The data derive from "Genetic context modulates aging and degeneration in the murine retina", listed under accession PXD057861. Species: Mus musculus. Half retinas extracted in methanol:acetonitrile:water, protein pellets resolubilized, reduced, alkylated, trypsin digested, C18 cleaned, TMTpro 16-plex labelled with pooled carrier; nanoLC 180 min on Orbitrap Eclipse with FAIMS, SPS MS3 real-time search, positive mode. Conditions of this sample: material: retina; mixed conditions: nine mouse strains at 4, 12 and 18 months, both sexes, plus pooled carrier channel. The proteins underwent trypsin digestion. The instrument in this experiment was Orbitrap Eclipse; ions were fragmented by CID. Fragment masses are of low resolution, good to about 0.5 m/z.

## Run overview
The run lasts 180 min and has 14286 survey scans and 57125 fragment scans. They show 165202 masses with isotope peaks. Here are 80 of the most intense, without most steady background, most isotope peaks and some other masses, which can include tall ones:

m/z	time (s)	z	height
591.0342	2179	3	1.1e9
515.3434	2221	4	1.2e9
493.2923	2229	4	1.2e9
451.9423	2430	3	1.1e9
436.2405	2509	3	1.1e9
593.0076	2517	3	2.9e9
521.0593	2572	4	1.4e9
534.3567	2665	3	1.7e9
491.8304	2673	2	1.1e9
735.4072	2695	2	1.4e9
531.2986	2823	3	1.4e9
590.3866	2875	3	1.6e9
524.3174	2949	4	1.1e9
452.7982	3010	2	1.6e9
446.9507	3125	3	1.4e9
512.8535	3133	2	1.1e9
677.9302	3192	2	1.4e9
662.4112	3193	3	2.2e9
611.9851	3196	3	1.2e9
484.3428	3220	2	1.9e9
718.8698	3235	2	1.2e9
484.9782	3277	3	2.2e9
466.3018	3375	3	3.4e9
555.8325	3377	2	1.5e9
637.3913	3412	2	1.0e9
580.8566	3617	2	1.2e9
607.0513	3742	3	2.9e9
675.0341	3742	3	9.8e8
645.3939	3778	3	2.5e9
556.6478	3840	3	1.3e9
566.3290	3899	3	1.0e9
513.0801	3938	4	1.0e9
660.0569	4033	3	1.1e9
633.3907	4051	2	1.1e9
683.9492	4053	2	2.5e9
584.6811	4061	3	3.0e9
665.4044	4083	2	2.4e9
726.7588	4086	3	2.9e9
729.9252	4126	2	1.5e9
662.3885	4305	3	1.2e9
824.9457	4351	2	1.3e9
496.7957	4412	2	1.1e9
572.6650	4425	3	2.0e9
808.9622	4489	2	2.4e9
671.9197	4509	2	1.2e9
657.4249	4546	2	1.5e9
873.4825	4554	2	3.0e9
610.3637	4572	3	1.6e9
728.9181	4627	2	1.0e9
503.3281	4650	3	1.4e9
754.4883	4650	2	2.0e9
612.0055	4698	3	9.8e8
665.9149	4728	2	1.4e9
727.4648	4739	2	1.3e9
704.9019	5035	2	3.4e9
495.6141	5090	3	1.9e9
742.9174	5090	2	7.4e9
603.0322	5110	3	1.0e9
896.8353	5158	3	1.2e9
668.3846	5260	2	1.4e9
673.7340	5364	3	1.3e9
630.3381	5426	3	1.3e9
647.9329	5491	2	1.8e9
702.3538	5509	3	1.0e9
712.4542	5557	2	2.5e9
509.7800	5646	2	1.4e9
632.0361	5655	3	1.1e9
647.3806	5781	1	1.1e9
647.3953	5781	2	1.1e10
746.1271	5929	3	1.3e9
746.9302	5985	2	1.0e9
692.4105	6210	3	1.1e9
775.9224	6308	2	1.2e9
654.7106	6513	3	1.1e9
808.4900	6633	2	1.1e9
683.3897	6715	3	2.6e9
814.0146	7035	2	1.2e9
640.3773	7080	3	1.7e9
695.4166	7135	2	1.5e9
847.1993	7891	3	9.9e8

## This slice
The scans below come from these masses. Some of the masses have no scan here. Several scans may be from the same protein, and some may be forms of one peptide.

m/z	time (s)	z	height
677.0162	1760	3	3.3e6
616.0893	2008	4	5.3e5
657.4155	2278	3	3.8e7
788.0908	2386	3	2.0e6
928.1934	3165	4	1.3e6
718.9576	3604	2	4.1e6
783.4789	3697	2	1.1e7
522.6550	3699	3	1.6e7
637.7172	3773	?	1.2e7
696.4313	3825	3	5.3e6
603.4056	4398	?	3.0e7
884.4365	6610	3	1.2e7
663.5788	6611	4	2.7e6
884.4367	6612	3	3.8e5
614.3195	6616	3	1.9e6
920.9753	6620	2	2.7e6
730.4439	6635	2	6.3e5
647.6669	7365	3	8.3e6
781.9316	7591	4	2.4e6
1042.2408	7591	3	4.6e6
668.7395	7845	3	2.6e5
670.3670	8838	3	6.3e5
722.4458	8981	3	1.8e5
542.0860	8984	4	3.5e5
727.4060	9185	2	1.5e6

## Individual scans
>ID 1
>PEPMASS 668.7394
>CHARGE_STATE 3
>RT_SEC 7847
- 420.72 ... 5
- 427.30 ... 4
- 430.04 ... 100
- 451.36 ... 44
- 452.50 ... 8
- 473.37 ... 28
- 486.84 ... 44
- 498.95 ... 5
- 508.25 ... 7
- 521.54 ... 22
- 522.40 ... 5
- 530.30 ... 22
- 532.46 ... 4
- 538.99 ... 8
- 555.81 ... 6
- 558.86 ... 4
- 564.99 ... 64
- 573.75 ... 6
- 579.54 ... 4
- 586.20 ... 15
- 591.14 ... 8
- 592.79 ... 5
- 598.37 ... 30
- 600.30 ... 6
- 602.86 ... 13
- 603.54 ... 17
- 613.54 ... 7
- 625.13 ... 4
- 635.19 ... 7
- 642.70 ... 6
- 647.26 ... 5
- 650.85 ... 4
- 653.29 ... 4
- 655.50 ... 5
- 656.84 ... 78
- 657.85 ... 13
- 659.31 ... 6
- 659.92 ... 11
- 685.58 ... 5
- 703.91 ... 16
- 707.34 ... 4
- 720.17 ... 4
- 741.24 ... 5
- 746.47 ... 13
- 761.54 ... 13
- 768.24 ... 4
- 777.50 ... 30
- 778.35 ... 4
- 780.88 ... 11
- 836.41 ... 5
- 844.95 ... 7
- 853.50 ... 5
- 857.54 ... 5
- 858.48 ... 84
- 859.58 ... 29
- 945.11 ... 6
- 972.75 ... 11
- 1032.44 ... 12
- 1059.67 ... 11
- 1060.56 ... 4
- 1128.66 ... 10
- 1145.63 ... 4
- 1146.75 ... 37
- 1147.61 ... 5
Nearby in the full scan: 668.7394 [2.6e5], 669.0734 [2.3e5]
Fragment assignments: 451.36 y1 +K(tmtpro); 598.37 y2 +F; 761.54 y3 +Y; 858.48 y4 +P; 430.04 y4++; 473.37 y5++ +S; 1032.44 y6 +S; 1145.63 y7 +L; 746.47 b4; 972.75 b6 +IL; 486.84 b6++; 1059.67 b7 +S; 530.30 b7++; 1146.75 b8 +S; 703.91 b10++ +PY; 777.50 b11++ +F; 521.54 b7-H2O++; 564.99 b8-H2O++; 1128.66 b8-H2O or y7-NH3; 452.50 y1 iso1; 1060.56 b7 iso1; 1147.61 b8 iso1
Match: (tmtpro)-ILTNILSSPYFK(tmtpro)
Chance of being right: 99%
From: Pre-mRNA-splicing factor 38B (Prpf38b, Q80SY5)

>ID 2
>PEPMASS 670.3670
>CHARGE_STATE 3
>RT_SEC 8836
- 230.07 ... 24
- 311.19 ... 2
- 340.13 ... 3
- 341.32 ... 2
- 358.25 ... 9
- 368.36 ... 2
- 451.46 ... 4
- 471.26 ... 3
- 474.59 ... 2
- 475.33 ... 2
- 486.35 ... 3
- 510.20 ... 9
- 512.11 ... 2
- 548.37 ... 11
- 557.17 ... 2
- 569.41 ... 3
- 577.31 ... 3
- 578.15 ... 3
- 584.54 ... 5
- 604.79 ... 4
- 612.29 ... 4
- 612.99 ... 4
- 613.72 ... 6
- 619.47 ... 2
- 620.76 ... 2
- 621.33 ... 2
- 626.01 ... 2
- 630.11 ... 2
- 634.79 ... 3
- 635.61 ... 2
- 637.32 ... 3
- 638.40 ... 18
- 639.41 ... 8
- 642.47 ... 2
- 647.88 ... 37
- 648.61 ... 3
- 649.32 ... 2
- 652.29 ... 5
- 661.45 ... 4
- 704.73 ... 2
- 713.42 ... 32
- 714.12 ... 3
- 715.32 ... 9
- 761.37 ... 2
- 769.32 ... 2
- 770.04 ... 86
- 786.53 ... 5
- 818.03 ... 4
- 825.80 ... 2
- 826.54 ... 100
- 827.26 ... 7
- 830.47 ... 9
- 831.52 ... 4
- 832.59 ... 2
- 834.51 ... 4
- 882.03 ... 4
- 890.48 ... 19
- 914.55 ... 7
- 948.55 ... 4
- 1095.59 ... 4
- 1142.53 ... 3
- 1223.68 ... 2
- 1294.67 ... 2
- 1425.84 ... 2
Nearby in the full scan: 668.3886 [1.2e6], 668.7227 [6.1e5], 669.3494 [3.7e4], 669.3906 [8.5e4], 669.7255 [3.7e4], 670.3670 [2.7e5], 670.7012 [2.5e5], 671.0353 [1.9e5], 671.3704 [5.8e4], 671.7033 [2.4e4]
Fragment assignments: 230.07 y2 +PN; 358.25 y3 +Q; 471.26 y4 +L; 584.54 y5 +L; 715.32 y6 +M; 786.53 y7 +A; 914.55 y8 +Q; 638.40 b3 +(tmtpro)-YGL; 834.51 b5 +PV; 948.55 b6 +N; 1095.59 b7 +F; 548.37 b7++; 1223.68 b8 +Q; 612.29 b8++; 1294.67 b9 +A; 647.88 b9++; 1425.84 b10 +M; 713.42 b10++; 770.04 b11++ +L; 826.54 b12++ +L; 890.48 b13++ +Q; 340.13 y3-H2O; 639.41 b3 iso1
Match: (tmtpro)-YGLPVNFQAMLLQPN
Chance of being right: 90%
From: V-type proton ATPase subunit C 1 (Atp6v1c1, Q9Z1G3)

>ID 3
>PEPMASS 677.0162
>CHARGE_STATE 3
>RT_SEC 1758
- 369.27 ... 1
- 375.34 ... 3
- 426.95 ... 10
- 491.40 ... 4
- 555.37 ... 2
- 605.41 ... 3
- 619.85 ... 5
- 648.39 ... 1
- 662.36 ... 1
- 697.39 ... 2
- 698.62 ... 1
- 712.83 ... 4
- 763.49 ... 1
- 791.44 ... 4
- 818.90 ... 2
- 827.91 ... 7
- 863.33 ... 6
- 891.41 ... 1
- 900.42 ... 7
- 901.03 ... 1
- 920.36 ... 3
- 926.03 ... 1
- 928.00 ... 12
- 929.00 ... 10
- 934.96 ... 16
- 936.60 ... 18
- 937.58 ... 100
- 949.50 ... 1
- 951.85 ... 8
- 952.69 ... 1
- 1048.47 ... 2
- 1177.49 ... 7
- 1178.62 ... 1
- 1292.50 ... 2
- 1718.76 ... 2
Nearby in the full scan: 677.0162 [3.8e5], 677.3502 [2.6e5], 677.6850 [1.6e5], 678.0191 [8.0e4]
Fragment assignments: 375.34 y3 +AER; 605.41 y5 +TE; 791.44 y7 +GE; 920.36 y8 +E; 1048.47 y9 +Q; 1177.49 y10 +E; 1292.50 y11 +D; 426.95 b2++ +(tmtpro)-K(tmtpro)D; 491.40 b3++ +E; 555.37 b4++ +Q; 619.85 b5++ +E; 712.83 b7++ +GE; 827.91 b9++ +TE; 863.33 b10++ +A; 928.00 b11++ +E; 1178.62 y10 iso1
Match: (tmtpro)-K(tmtpro)DEQEGETEAER
Chance of being right: 99%
From: Sodium/potassium/calcium exchanger 1 (Slc24a1, Q91WD8)

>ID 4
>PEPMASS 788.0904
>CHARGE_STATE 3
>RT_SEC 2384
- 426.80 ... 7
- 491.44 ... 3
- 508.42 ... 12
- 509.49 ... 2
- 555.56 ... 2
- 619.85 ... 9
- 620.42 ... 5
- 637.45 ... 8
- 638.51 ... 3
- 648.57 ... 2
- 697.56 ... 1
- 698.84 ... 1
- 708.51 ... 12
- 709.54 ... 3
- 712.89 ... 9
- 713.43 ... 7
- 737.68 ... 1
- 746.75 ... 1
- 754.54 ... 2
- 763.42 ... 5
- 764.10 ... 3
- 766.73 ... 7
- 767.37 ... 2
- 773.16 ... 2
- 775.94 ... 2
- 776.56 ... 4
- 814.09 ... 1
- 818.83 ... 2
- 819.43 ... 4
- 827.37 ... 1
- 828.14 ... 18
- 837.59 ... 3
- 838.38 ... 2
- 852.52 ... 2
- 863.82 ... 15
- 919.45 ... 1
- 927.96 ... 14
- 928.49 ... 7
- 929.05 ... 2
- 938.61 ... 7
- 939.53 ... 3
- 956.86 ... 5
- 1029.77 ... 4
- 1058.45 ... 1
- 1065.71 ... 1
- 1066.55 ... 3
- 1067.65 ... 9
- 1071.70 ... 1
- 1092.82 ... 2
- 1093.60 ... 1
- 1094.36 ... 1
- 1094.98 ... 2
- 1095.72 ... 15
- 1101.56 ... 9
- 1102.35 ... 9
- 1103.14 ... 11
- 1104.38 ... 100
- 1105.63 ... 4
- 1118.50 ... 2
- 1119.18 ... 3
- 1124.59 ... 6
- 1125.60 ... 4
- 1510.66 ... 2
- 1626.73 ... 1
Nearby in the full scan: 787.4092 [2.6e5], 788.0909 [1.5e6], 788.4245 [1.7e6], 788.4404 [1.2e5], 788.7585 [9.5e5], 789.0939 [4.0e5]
Fragment assignments: 508.42 y2 +GK(tmtpro); 637.45 y3 +E; 708.51 y4 +A; 837.59 y5 +E; 938.61 y6 +T; 1067.65 y7 +E; 1124.59 y8 +G; 852.52 b2 +(tmtpro)-K(tmtpro)D; 426.80 b2++; 555.56 b4++ +EQ; 619.85 b5++ +E; 712.89 b7++ +GE; 763.42 b8++ +T; 828.14 b9++ +E; 863.82 b10++ +A; 927.96 b11++ +E; 509.49 y2 iso1; 638.51 y3 iso1; 939.53 y6 iso1; 1125.60 y8 iso1
Match: (tmtpro)-K(tmtpro)DEQEGETEAEGK(tmtpro)
Chance of being right: 99%
From: Sodium/potassium/calcium exchanger 1 (Slc24a1, Q91WD8)

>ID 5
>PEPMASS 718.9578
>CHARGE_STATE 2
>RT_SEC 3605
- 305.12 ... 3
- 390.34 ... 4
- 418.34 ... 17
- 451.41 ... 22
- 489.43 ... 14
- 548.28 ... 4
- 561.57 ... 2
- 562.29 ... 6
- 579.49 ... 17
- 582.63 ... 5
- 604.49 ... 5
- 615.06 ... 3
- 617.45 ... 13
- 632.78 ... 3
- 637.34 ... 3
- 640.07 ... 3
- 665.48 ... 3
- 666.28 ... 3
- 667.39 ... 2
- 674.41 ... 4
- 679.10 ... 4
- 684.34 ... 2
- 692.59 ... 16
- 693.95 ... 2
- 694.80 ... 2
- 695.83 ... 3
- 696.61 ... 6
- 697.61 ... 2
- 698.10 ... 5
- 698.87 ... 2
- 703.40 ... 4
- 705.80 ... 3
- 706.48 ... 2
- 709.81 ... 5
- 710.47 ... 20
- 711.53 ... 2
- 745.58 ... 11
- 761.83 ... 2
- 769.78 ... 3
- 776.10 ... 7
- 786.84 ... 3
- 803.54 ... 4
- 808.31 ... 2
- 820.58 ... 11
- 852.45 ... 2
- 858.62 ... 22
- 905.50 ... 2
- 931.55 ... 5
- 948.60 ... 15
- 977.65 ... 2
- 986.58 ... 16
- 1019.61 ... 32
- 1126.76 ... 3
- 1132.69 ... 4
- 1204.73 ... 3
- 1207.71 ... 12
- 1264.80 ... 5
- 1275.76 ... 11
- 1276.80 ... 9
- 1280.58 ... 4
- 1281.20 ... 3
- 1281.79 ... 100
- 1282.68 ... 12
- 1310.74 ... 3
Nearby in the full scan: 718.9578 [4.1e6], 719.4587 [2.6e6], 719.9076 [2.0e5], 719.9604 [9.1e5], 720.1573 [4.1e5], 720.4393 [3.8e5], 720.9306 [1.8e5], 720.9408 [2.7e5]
Fragment assignments: 451.41 y1 +K(tmtpro); 579.49 y2 +Q; 692.59 y3 +I; 820.58 y4 +Q; 948.60 y5 +Q; 1019.61 y6 +A; 418.34 b1 +(tmtpro)-L; 489.43 b2 +A; 617.45 b3 +Q; 745.58 b4 +Q; 858.62 b5 +I; 986.58 b6 +Q; 803.54 y4-NH3; 931.55 y5-NH3; 390.34 a1
Match: (tmtpro)-LAQQIQK(tmtpro)
Chance of being right: 99%
From: Eukaryotic initiation factor 4A-II (Eif4a2, P10630) (or a close relative)

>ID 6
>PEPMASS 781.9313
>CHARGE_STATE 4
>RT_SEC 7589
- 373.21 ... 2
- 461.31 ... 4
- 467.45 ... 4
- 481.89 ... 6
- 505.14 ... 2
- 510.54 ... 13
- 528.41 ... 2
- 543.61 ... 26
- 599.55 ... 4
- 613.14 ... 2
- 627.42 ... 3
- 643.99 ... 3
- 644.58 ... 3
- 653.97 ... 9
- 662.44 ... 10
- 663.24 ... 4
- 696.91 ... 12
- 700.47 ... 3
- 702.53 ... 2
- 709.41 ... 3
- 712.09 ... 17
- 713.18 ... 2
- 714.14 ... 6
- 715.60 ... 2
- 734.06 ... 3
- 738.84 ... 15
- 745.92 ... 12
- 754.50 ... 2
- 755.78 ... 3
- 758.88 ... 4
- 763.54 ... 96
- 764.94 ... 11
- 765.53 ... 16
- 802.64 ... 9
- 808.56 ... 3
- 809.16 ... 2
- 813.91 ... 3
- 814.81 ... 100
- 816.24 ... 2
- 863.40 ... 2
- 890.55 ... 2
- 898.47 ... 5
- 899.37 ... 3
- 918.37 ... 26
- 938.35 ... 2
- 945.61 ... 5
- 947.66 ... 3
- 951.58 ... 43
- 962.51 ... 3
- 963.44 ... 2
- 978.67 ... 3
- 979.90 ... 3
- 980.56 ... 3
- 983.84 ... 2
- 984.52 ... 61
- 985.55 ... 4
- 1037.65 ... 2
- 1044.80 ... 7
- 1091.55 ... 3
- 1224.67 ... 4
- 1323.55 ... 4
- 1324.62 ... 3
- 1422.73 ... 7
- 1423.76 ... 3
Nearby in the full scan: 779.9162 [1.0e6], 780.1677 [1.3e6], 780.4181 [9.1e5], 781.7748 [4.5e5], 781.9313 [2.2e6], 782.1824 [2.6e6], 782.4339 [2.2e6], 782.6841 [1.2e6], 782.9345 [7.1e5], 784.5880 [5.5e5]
Fragment assignments: 373.21 y4; 890.55 y9; 1037.65 y10 +F; 962.51 b4; 481.89 b4++; 643.99 b7++ +PLN; 700.47 b8++ +L; 764.94 b9++ +E; 814.81 b10++ +V; 898.47 b12++ +PA; 1044.80 b14++ +YE; 945.61 b4-NH3; 963.44 b4 iso1
Match: (tmtpro)-K(tmtpro)GPAPLNLEVPAYEFTSDDVVVVG
Chance of being right: 99%
From: Cytochrome b-c1 complex subunit Rieske, mitochondrial (Uqcrfs1, Q9CR68)

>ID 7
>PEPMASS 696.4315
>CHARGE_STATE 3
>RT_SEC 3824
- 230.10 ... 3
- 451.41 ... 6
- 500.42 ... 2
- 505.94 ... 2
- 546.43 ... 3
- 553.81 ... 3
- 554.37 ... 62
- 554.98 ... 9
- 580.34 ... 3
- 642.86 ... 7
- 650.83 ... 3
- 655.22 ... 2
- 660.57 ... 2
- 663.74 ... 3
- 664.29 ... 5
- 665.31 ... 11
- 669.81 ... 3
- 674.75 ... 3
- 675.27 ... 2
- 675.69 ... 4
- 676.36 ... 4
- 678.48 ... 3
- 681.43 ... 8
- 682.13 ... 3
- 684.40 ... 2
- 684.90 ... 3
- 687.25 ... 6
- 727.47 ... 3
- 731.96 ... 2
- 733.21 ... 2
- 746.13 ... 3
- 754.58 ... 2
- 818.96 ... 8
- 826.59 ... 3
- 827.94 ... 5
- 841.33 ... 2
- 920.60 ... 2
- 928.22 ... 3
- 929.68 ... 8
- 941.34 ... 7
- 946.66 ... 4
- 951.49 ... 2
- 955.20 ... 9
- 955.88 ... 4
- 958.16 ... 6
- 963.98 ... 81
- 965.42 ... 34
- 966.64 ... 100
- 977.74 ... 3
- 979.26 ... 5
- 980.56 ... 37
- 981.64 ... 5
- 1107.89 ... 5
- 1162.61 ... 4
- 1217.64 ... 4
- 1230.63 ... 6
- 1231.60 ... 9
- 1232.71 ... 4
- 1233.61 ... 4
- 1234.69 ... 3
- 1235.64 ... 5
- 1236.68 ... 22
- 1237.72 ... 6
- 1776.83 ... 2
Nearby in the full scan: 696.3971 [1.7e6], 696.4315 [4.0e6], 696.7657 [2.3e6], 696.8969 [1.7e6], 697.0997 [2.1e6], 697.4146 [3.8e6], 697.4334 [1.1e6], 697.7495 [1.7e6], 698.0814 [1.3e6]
Fragment assignments: 451.41 y1 +K(tmtpro); 580.34 y2 +E; 681.43 y3 +T; 980.56 y5 +WL; 1107.89 b4; 554.37 b4++; 818.96 b8++; 981.64 y5 iso1
Match: (tmtpro)-RK(tmtpro)VDWLTEK(tmtpro)
Chance of being right: 95%
From: Eukaryotic initiation factor 4A-II (Eif4a2, P10630) (or a close relative)

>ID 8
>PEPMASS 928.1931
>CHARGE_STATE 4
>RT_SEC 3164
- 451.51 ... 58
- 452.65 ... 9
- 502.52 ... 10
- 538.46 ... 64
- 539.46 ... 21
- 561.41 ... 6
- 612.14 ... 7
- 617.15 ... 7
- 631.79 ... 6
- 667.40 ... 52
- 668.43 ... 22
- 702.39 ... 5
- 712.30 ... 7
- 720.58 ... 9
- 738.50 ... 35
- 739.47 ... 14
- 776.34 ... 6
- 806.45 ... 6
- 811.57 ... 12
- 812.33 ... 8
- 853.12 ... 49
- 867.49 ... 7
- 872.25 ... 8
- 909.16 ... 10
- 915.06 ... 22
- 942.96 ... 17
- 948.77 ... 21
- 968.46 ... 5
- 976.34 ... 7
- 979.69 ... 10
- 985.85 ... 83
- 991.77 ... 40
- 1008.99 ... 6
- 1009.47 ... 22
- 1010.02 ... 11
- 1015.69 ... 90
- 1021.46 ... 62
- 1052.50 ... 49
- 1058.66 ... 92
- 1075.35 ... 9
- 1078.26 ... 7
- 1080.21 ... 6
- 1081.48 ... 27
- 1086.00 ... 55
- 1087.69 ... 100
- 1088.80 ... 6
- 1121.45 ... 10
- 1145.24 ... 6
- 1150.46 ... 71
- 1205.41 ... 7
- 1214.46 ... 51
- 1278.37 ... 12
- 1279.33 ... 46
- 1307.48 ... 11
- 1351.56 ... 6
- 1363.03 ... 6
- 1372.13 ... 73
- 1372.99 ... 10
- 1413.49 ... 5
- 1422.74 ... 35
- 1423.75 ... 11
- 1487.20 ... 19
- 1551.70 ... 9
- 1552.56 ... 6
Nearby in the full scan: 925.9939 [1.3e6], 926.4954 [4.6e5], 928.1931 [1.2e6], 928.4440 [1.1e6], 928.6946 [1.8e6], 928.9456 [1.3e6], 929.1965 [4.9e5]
Fragment assignments: 451.51 y1 +K(tmtpro); 538.46 y2 +S; 667.40 y3 +E; 738.50 y4 +A; 867.49 y5 +E; 968.46 y6 +T; 1080.21 y14++; 806.45 b4; 1121.45 b7 +EGE; 561.41 b7++; 1422.74 b10 +TEA; 1551.70 b11 +E; 1021.46 b13++ +GK(tmtpro); 1086.00 b14++ +E; 1150.46 b15++ +E; 1214.46 b16++ +Q; 1307.48 b18++ +EG; 720.58 y14+++ or y4-H2O; 452.65 y1 iso1; 539.46 y2 iso1; 668.43 y3 iso1; 739.47 y4 iso1; 1423.75 b10 iso1; 1552.56 b11 iso1
Match: (tmtpro)-EDEQEGETEAEGK(tmtpro)EEQEGETEAESK(tmtpro)
Chance of being right: 99%
From: Sodium/potassium/calcium exchanger 1 (Slc24a1, Q91WD8)

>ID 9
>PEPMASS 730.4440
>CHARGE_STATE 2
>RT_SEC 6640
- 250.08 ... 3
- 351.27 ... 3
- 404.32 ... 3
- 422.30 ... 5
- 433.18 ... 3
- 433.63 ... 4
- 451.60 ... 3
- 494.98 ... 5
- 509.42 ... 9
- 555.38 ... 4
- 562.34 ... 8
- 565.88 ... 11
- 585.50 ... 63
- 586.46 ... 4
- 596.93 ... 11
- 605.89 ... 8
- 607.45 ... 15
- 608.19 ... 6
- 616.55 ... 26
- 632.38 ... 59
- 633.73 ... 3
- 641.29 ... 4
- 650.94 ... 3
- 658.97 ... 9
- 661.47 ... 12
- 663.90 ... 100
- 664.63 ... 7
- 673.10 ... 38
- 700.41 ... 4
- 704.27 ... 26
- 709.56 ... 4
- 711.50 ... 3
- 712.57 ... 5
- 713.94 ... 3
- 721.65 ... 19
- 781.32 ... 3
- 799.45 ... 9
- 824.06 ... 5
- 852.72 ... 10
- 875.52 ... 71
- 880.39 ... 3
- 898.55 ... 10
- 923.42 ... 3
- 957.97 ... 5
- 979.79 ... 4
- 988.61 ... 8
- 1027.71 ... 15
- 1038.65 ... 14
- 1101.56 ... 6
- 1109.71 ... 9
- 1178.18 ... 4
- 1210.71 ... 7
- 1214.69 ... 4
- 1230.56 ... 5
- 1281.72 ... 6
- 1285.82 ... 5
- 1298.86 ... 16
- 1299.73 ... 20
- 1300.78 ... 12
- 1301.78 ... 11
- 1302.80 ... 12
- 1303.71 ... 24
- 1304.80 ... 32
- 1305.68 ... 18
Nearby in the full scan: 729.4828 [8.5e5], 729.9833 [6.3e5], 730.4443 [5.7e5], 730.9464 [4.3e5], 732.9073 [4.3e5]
Fragment assignments: 585.50 y5; 700.41 y6 +D; 799.45 y7 +V; 898.55 y8 +V; 1027.71 y9 +E; 562.34 b2 +(tmtpro)-QE; 661.47 b3 +V; 875.52 b5 +VD; 988.61 b6 +L; 1214.69 b8 +LL; 1285.82 b9 +A; 721.65 p-H2O++; 586.46 y5 iso1
Match: (tmtpro)-QEVVDLLLAR
Chance of being right: 99%
From: Ankyrin repeat and KH domain containing 1 (Ankhd1, E9PUR0)

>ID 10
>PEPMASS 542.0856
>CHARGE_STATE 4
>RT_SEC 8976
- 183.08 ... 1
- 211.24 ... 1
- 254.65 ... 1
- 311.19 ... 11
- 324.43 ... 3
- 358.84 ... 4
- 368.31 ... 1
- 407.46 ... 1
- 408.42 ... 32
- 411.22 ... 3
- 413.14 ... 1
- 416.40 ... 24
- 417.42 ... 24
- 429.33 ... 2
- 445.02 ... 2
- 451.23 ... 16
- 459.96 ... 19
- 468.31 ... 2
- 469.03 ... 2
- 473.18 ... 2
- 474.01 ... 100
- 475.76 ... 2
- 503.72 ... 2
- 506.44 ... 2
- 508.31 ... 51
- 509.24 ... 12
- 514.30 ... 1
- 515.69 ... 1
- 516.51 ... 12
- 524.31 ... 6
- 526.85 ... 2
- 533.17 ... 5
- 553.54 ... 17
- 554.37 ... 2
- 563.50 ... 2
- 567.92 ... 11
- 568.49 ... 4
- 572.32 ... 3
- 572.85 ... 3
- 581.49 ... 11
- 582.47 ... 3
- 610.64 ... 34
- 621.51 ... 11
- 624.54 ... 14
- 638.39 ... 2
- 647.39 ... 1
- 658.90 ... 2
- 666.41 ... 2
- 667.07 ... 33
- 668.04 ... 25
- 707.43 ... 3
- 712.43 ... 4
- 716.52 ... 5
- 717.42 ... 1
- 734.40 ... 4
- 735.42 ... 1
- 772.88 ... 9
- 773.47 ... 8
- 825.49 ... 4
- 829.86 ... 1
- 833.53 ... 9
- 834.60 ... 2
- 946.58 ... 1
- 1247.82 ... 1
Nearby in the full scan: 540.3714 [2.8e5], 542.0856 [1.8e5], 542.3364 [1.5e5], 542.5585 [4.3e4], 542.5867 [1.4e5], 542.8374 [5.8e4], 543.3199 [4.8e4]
Fragment assignments: 451.23 y1 +K(tmtpro); 508.31 y2 +G; 621.51 y3 +L; 311.19 y3++; 416.40 y5++ +PI; 459.96 y6++ +S; 516.51 y7++ +L; 610.64 y9++ +MG; 667.07 y10++ +I; 833.53 b6; 417.42 b6++; 474.01 b7++ +I; 567.92 b9++ +MG; 624.54 b10++ +L; 772.88 b13++ +SPI; 509.24 y2 iso1; 834.60 b6 iso1
Match: (tmtpro)-SALASVIMGLSPILGK(tmtpro)
Chance of being right: 99%
From: Serine/threonine-protein phosphatase 2A 65 kDa regulatory subunit A alpha isoform (Ppp2r1a, Q76MZ3)

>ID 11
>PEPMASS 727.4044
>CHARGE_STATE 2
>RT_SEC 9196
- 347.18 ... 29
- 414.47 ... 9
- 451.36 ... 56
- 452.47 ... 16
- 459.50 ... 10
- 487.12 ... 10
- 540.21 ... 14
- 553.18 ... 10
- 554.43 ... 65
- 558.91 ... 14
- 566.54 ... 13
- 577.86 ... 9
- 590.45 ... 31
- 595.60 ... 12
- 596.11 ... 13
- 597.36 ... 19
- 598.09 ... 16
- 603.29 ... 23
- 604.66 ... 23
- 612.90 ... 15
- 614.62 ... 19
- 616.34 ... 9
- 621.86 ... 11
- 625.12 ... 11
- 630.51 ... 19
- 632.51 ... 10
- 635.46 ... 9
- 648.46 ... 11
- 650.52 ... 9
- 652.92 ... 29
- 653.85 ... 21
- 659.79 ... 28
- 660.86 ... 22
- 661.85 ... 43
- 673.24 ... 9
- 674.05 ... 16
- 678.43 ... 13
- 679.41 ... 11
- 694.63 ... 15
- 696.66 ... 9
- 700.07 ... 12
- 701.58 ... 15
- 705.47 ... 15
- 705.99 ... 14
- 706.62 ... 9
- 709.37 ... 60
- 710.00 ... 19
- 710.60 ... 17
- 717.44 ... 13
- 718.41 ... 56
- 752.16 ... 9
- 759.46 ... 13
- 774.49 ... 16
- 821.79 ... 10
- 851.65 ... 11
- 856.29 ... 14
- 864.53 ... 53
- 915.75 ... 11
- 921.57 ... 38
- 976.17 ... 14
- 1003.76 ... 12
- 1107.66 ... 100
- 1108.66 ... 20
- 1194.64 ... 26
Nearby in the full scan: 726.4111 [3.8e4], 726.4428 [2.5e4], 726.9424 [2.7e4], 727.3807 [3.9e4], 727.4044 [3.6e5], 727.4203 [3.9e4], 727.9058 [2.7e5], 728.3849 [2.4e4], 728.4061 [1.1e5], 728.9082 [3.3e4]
Fragment assignments: 347.18 y3 +SQL; 590.45 y5 +GW; 717.44 b4; 864.53 b5 +F; 921.57 b6 +G; 1107.66 b7 +W; 1194.64 b8 +S; 718.41 p-H2O++; 1108.66 b7 iso1
Match: (tmtpro)-LADLFGWSQL
Chance of being right: 99%
From: Alpha-adducin (Add1, Q9QYC0)

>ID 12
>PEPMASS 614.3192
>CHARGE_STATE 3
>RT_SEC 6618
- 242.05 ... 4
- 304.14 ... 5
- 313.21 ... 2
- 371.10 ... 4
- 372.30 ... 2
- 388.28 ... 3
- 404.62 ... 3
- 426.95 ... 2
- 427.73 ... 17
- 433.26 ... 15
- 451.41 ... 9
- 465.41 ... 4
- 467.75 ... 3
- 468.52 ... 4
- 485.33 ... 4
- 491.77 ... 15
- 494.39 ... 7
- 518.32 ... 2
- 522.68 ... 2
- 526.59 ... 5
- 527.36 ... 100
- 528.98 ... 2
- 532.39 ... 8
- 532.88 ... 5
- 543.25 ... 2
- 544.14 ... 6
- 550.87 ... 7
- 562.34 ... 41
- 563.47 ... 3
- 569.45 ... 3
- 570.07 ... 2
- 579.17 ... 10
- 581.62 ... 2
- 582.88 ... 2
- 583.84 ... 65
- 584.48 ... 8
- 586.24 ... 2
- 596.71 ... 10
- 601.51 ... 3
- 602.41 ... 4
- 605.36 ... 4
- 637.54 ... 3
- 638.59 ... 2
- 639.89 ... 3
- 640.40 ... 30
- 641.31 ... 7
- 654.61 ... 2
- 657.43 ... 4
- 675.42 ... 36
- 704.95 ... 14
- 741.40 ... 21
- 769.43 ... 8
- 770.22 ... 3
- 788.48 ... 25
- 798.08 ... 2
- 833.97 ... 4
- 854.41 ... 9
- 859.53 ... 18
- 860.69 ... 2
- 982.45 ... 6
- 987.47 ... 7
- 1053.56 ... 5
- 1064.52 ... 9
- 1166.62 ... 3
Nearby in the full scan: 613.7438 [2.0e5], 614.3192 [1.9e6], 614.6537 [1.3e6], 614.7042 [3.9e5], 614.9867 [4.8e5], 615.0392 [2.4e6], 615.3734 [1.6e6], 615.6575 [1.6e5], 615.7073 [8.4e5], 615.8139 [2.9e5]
Fragment assignments: 304.14 y2 +ER; 433.26 y3 +E; 562.34 y4 +E; 675.42 y5 +L; 788.48 y6 +L; 859.53 y7 +A; 987.47 y8 +Q; 494.39 y8++; 550.87 y9++ +L; 465.41 b1 +(tmtpro)-C(cam); 741.40 b3 +FE; 854.41 b4 +L; 427.73 b4++; 982.45 b5 +Q; 491.77 b5++; 1053.56 b6 +A; 527.36 b6++; 1166.62 b7 +L; 583.84 b7++; 640.40 b8++ +L; 704.95 b9++ +E; 769.43 b10++ +E; 833.97 b11++ +E; 657.43 y5-H2O; 518.32 b6-H2O++; 563.47 y4 iso1; 860.69 y7 iso1
Match: (tmtpro)-C(cam)FELQALLEEER
Chance of being right: 99%
From: Sarcolemmal membrane-associated protein (Slmap, Q3URD3)

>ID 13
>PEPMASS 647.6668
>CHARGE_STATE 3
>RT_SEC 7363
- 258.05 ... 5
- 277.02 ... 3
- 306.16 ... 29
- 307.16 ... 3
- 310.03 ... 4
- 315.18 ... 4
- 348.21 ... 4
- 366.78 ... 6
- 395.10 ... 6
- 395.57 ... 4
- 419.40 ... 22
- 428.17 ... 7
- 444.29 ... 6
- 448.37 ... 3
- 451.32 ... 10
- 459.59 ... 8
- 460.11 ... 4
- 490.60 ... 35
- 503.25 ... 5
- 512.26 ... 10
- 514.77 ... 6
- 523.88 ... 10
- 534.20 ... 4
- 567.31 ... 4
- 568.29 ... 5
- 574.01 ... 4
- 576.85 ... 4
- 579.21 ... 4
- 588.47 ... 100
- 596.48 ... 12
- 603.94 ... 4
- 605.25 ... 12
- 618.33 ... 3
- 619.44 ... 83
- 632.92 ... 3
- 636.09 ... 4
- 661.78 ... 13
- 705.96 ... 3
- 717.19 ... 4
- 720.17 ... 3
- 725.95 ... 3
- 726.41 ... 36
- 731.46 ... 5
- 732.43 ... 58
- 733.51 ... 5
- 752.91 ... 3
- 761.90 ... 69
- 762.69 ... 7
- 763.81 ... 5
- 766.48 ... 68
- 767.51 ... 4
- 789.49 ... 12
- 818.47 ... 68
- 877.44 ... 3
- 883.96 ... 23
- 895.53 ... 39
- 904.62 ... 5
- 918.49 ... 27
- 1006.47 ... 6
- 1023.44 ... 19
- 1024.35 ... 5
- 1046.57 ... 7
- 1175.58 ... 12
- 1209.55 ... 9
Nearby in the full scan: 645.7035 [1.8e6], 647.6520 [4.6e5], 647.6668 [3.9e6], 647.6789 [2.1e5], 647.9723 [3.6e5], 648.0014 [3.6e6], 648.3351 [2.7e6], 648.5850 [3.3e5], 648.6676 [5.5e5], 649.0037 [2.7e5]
Fragment assignments: 306.16 y2 +MR; 419.40 y3 +L; 490.60 y4 +A; 766.48 y6 +FE; 895.53 y7 +E; 448.37 y7++; 1023.44 y8 +Q; 512.26 y8++; 576.85 y9++ +E; 1209.55 y10 +G; 605.25 y10++; 725.95 y12++ +QI; 732.43 b3 +(tmtpro)-WQI; 789.49 b4 +G; 918.49 b5 +E; 1046.57 b6 +Q; 523.88 b6++; 1175.58 b7 +E; 588.47 b7++; 761.90 b10++ +FEA; 818.47 b11++ +L; 883.96 b12++ +M; 596.48 y10-H2O++; 619.44 y5 or b2; 661.78 y11++ or b8++; 733.51 b3 iso1; 767.51 y6 iso1; 1024.35 y8 iso1
Match: (tmtpro)-WQIGEQEFEALMR
Chance of being right: 99%
From: Alpha-adducin (Add1, Q9QYC0)

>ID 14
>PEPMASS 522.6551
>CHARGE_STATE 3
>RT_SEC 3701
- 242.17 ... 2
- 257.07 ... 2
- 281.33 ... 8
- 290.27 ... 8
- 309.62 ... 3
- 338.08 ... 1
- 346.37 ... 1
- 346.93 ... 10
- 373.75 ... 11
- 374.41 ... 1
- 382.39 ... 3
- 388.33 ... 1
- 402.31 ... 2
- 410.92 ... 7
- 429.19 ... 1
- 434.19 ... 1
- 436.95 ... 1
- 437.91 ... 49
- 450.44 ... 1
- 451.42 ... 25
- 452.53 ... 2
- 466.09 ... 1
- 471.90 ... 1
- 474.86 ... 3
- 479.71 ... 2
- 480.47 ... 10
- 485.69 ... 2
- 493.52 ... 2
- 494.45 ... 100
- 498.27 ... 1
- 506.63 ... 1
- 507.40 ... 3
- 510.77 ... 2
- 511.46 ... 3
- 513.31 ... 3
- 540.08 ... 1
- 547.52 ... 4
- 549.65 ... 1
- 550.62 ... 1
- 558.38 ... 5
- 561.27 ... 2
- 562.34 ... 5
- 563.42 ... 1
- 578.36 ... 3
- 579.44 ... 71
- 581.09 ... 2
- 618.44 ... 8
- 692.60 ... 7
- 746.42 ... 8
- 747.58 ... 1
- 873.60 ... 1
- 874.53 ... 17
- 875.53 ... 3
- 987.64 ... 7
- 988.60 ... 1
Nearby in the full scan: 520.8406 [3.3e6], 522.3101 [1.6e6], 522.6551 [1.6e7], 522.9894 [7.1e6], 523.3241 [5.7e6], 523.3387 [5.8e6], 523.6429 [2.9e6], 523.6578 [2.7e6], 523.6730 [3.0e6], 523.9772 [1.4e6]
Compared with scan 5, the neutral mass is about 129.04 Da heavier. The peaks in common include that scan's y1, y2 and y3. Moved by the same mass: scan 5's b1 to 547.52 (b2 here), b2 to 618.44 (b3 here), b3 to 746.42 (b4 here), b4 to 874.53 (b5 here), b5 to 987.64 (b6 here).
Fragment assignments: 451.42 y1 +K(tmtpro); 579.44 y2 +Q; 290.27 y2++; 692.60 y3 +I; 346.93 y3++; 410.92 y4++ +Q; 474.86 y5++ +Q; 547.52 b2 +(tmtpro)-EL; 618.44 b3 +A; 746.42 b4 +Q; 373.75 b4++; 874.53 b5 +Q; 437.91 b5++; 987.64 b6 +I; 494.45 b6++; 562.34 y2-NH3; 452.53 y1 iso1; 563.42 y2-NH3 iso1; 747.58 b4 iso1; 875.53 b5 iso1; 988.60 b6 iso1
Match: (tmtpro)-ELAQQIQK(tmtpro)
Chance of being right: 99%
From: Eukaryotic initiation factor 4A-II (Eif4a2, P10630) (or a close relative)

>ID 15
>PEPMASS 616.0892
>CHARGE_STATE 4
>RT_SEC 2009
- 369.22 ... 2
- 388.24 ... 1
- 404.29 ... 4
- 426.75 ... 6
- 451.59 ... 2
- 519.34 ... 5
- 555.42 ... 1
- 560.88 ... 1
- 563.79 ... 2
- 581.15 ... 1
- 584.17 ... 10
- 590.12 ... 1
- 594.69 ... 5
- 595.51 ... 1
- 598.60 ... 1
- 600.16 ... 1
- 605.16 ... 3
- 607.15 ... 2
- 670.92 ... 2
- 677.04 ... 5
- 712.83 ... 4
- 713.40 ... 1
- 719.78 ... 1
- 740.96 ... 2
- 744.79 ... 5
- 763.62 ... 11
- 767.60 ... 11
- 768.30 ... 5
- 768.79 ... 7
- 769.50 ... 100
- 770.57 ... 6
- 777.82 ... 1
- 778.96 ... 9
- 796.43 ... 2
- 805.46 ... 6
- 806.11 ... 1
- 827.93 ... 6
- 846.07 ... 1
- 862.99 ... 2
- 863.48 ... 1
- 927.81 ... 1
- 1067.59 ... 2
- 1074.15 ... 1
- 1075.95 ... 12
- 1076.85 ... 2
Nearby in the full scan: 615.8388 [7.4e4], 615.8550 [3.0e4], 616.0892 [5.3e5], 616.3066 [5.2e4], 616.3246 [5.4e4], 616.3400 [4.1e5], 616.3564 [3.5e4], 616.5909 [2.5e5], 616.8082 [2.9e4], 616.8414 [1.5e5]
Relative to scan 3, the neutral mass is about 432.30 Da heavier. Recurring here: scan 3's b2++, b7++ and b9++.
Fragment assignments: 404.29 y4++; 519.34 y6++ +TE; 584.17 y7++ +E; 677.04 y9++ +EG; 805.46 y11++ +EQ; 426.75 b2++ +(tmtpro)-K(tmtpro)D; 712.83 b7++; 763.62 b8++ +T; 827.93 b9++ +E; 796.43 y11-H2O++
Match: (tmtpro)-K(tmtpro)DEQEGETEAERK(tmtpro)
Chance of being right: 99%
From: Sodium/potassium/calcium exchanger 1 (Slc24a1, Q91WD8)

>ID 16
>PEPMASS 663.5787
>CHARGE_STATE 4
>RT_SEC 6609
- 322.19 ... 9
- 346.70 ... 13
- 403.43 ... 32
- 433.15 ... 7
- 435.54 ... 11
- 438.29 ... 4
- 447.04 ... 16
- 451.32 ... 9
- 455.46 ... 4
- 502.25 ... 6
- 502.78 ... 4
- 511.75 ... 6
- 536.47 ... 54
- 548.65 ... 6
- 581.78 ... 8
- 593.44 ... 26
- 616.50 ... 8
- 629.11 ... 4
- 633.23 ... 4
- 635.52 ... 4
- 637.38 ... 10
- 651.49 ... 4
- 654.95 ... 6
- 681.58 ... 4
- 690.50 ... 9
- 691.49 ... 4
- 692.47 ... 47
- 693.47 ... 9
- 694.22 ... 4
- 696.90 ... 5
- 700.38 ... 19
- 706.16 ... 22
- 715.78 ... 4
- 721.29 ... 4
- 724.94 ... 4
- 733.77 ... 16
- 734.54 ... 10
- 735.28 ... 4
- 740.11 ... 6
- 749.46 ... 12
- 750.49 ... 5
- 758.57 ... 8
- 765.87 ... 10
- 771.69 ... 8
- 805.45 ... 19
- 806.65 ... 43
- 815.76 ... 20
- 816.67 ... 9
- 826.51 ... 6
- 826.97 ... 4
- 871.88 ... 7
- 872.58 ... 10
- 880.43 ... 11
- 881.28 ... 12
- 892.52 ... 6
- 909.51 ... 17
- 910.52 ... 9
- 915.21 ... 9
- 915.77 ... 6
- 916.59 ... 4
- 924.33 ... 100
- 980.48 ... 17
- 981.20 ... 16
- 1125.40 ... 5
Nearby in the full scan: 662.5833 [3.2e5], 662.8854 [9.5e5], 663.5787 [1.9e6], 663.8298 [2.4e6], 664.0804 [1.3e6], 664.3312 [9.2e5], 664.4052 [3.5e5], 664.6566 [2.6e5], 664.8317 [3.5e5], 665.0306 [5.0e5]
Fragment assignments: 322.19 y2 +FR; 536.47 y4 +TL; 635.52 y5 +V; 749.46 y6 +N; 909.51 y7 +C(cam); 455.46 y7++; 758.57 y12++; 880.43 y14++ +ED; 924.33 y15++ +S; 980.48 y16++ +L; 593.44 b3 +(tmtpro)-SSN; 692.47 b4 +V; 805.45 b5 +L; 403.43 b5++; 690.50 b10++; 733.77 b11++ +S; 915.21 y15-H2O++; 724.94 b11-H2O++; 806.65 b12-H2O++; 451.32 a2; 815.76 b12++ or y13++; 693.47 b4 iso1; 750.49 y6 iso1; 910.52 y7 iso1
Match: (tmtpro)-SSNVLSEDQDSYLC(cam)NVTLFR
Chance of being right: 99%
From: V-type proton ATPase subunit C 1 (Atp6v1c1, Q9Z1G3)

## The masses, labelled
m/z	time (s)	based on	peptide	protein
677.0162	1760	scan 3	(tmtpro)-K(tmtpro)DEQEGETEAER	Slc24a1
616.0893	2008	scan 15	(tmtpro)-K(tmtpro)DEQEGETEAERK(tmtpro)	Slc24a1
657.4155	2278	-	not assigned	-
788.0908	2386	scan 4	(tmtpro)-K(tmtpro)DEQEGETEAEGK(tmtpro)	Slc24a1
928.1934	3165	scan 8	(tmtpro)-EDEQEGETEAEGK(tmtpro)EEQEGETEAESK(tmtpro)	Slc24a1
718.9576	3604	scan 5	(tmtpro)-LAQQIQK(tmtpro)	Eif4a2 (or a close relative)
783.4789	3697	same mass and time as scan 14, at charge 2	(tmtpro)-ELAQQIQK(tmtpro)	Eif4a2 (or a close relative)
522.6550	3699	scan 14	(tmtpro)-ELAQQIQK(tmtpro)	Eif4a2 (or a close relative)
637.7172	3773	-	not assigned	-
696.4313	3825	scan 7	(tmtpro)-RK(tmtpro)VDWLTEK(tmtpro)	Eif4a2 (or a close relative)
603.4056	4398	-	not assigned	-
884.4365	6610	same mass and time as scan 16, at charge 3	(tmtpro)-SSNVLSEDQDSYLC(cam)NVTLFR	Atp6v1c1
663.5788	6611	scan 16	(tmtpro)-SSNVLSEDQDSYLC(cam)NVTLFR	Atp6v1c1
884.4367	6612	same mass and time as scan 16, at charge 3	(tmtpro)-SSNVLSEDQDSYLC(cam)NVTLFR	Atp6v1c1
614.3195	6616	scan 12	(tmtpro)-C(cam)FELQALLEEER	Slmap
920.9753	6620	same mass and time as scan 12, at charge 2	(tmtpro)-C(cam)FELQALLEEER	Slmap
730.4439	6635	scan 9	(tmtpro)-QEVVDLLLAR	Ankhd1
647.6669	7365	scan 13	(tmtpro)-WQIGEQEFEALMR	Add1
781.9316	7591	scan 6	(tmtpro)-K(tmtpro)GPAPLNLEVPAYEFTSDDVVVVG	Uqcrfs1
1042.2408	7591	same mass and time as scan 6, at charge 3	(tmtpro)-K(tmtpro)GPAPLNLEVPAYEFTSDDVVVVG	Uqcrfs1
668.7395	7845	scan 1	(tmtpro)-ILTNILSSPYFK(tmtpro)	Prpf38b
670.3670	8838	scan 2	(tmtpro)-YGLPVNFQAMLLQPN	Atp6v1c1
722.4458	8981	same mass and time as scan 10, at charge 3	(tmtpro)-SALASVIMGLSPILGK(tmtpro)	Ppp2r1a
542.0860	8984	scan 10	(tmtpro)-SALASVIMGLSPILGK(tmtpro)	Ppp2r1a
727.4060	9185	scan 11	(tmtpro)-LADLFGWSQL	Add1

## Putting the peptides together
- Scans 2 and 16: 2 peptides of V-type proton ATPase subunit C 1 (Atp6v1c1, Q9Z1G3). These scans cover residues 212-231 and 310-324 of its 382 residues.
- Scans 3, 4, 8 and 15: 4 peptides of Sodium/potassium/calcium exchanger 1 (Slc24a1, Q91WD8). These scans cover residues 737-749, 787-799 and 812-836 of its 1130 residues.
- Scans 5, 7 and 14: 3 peptides of Eukaryotic initiation factor 4A-II (Eif4a2, P10630). These scans cover residues 112-119 and 284-292 of its 407 residues. Each could also come from a close relative.
- Scans 11 and 13: 2 peptides of Alpha-adducin (Add1, Q9QYC0). These scans cover residues 155-164 and 370-382 of its 735 residues.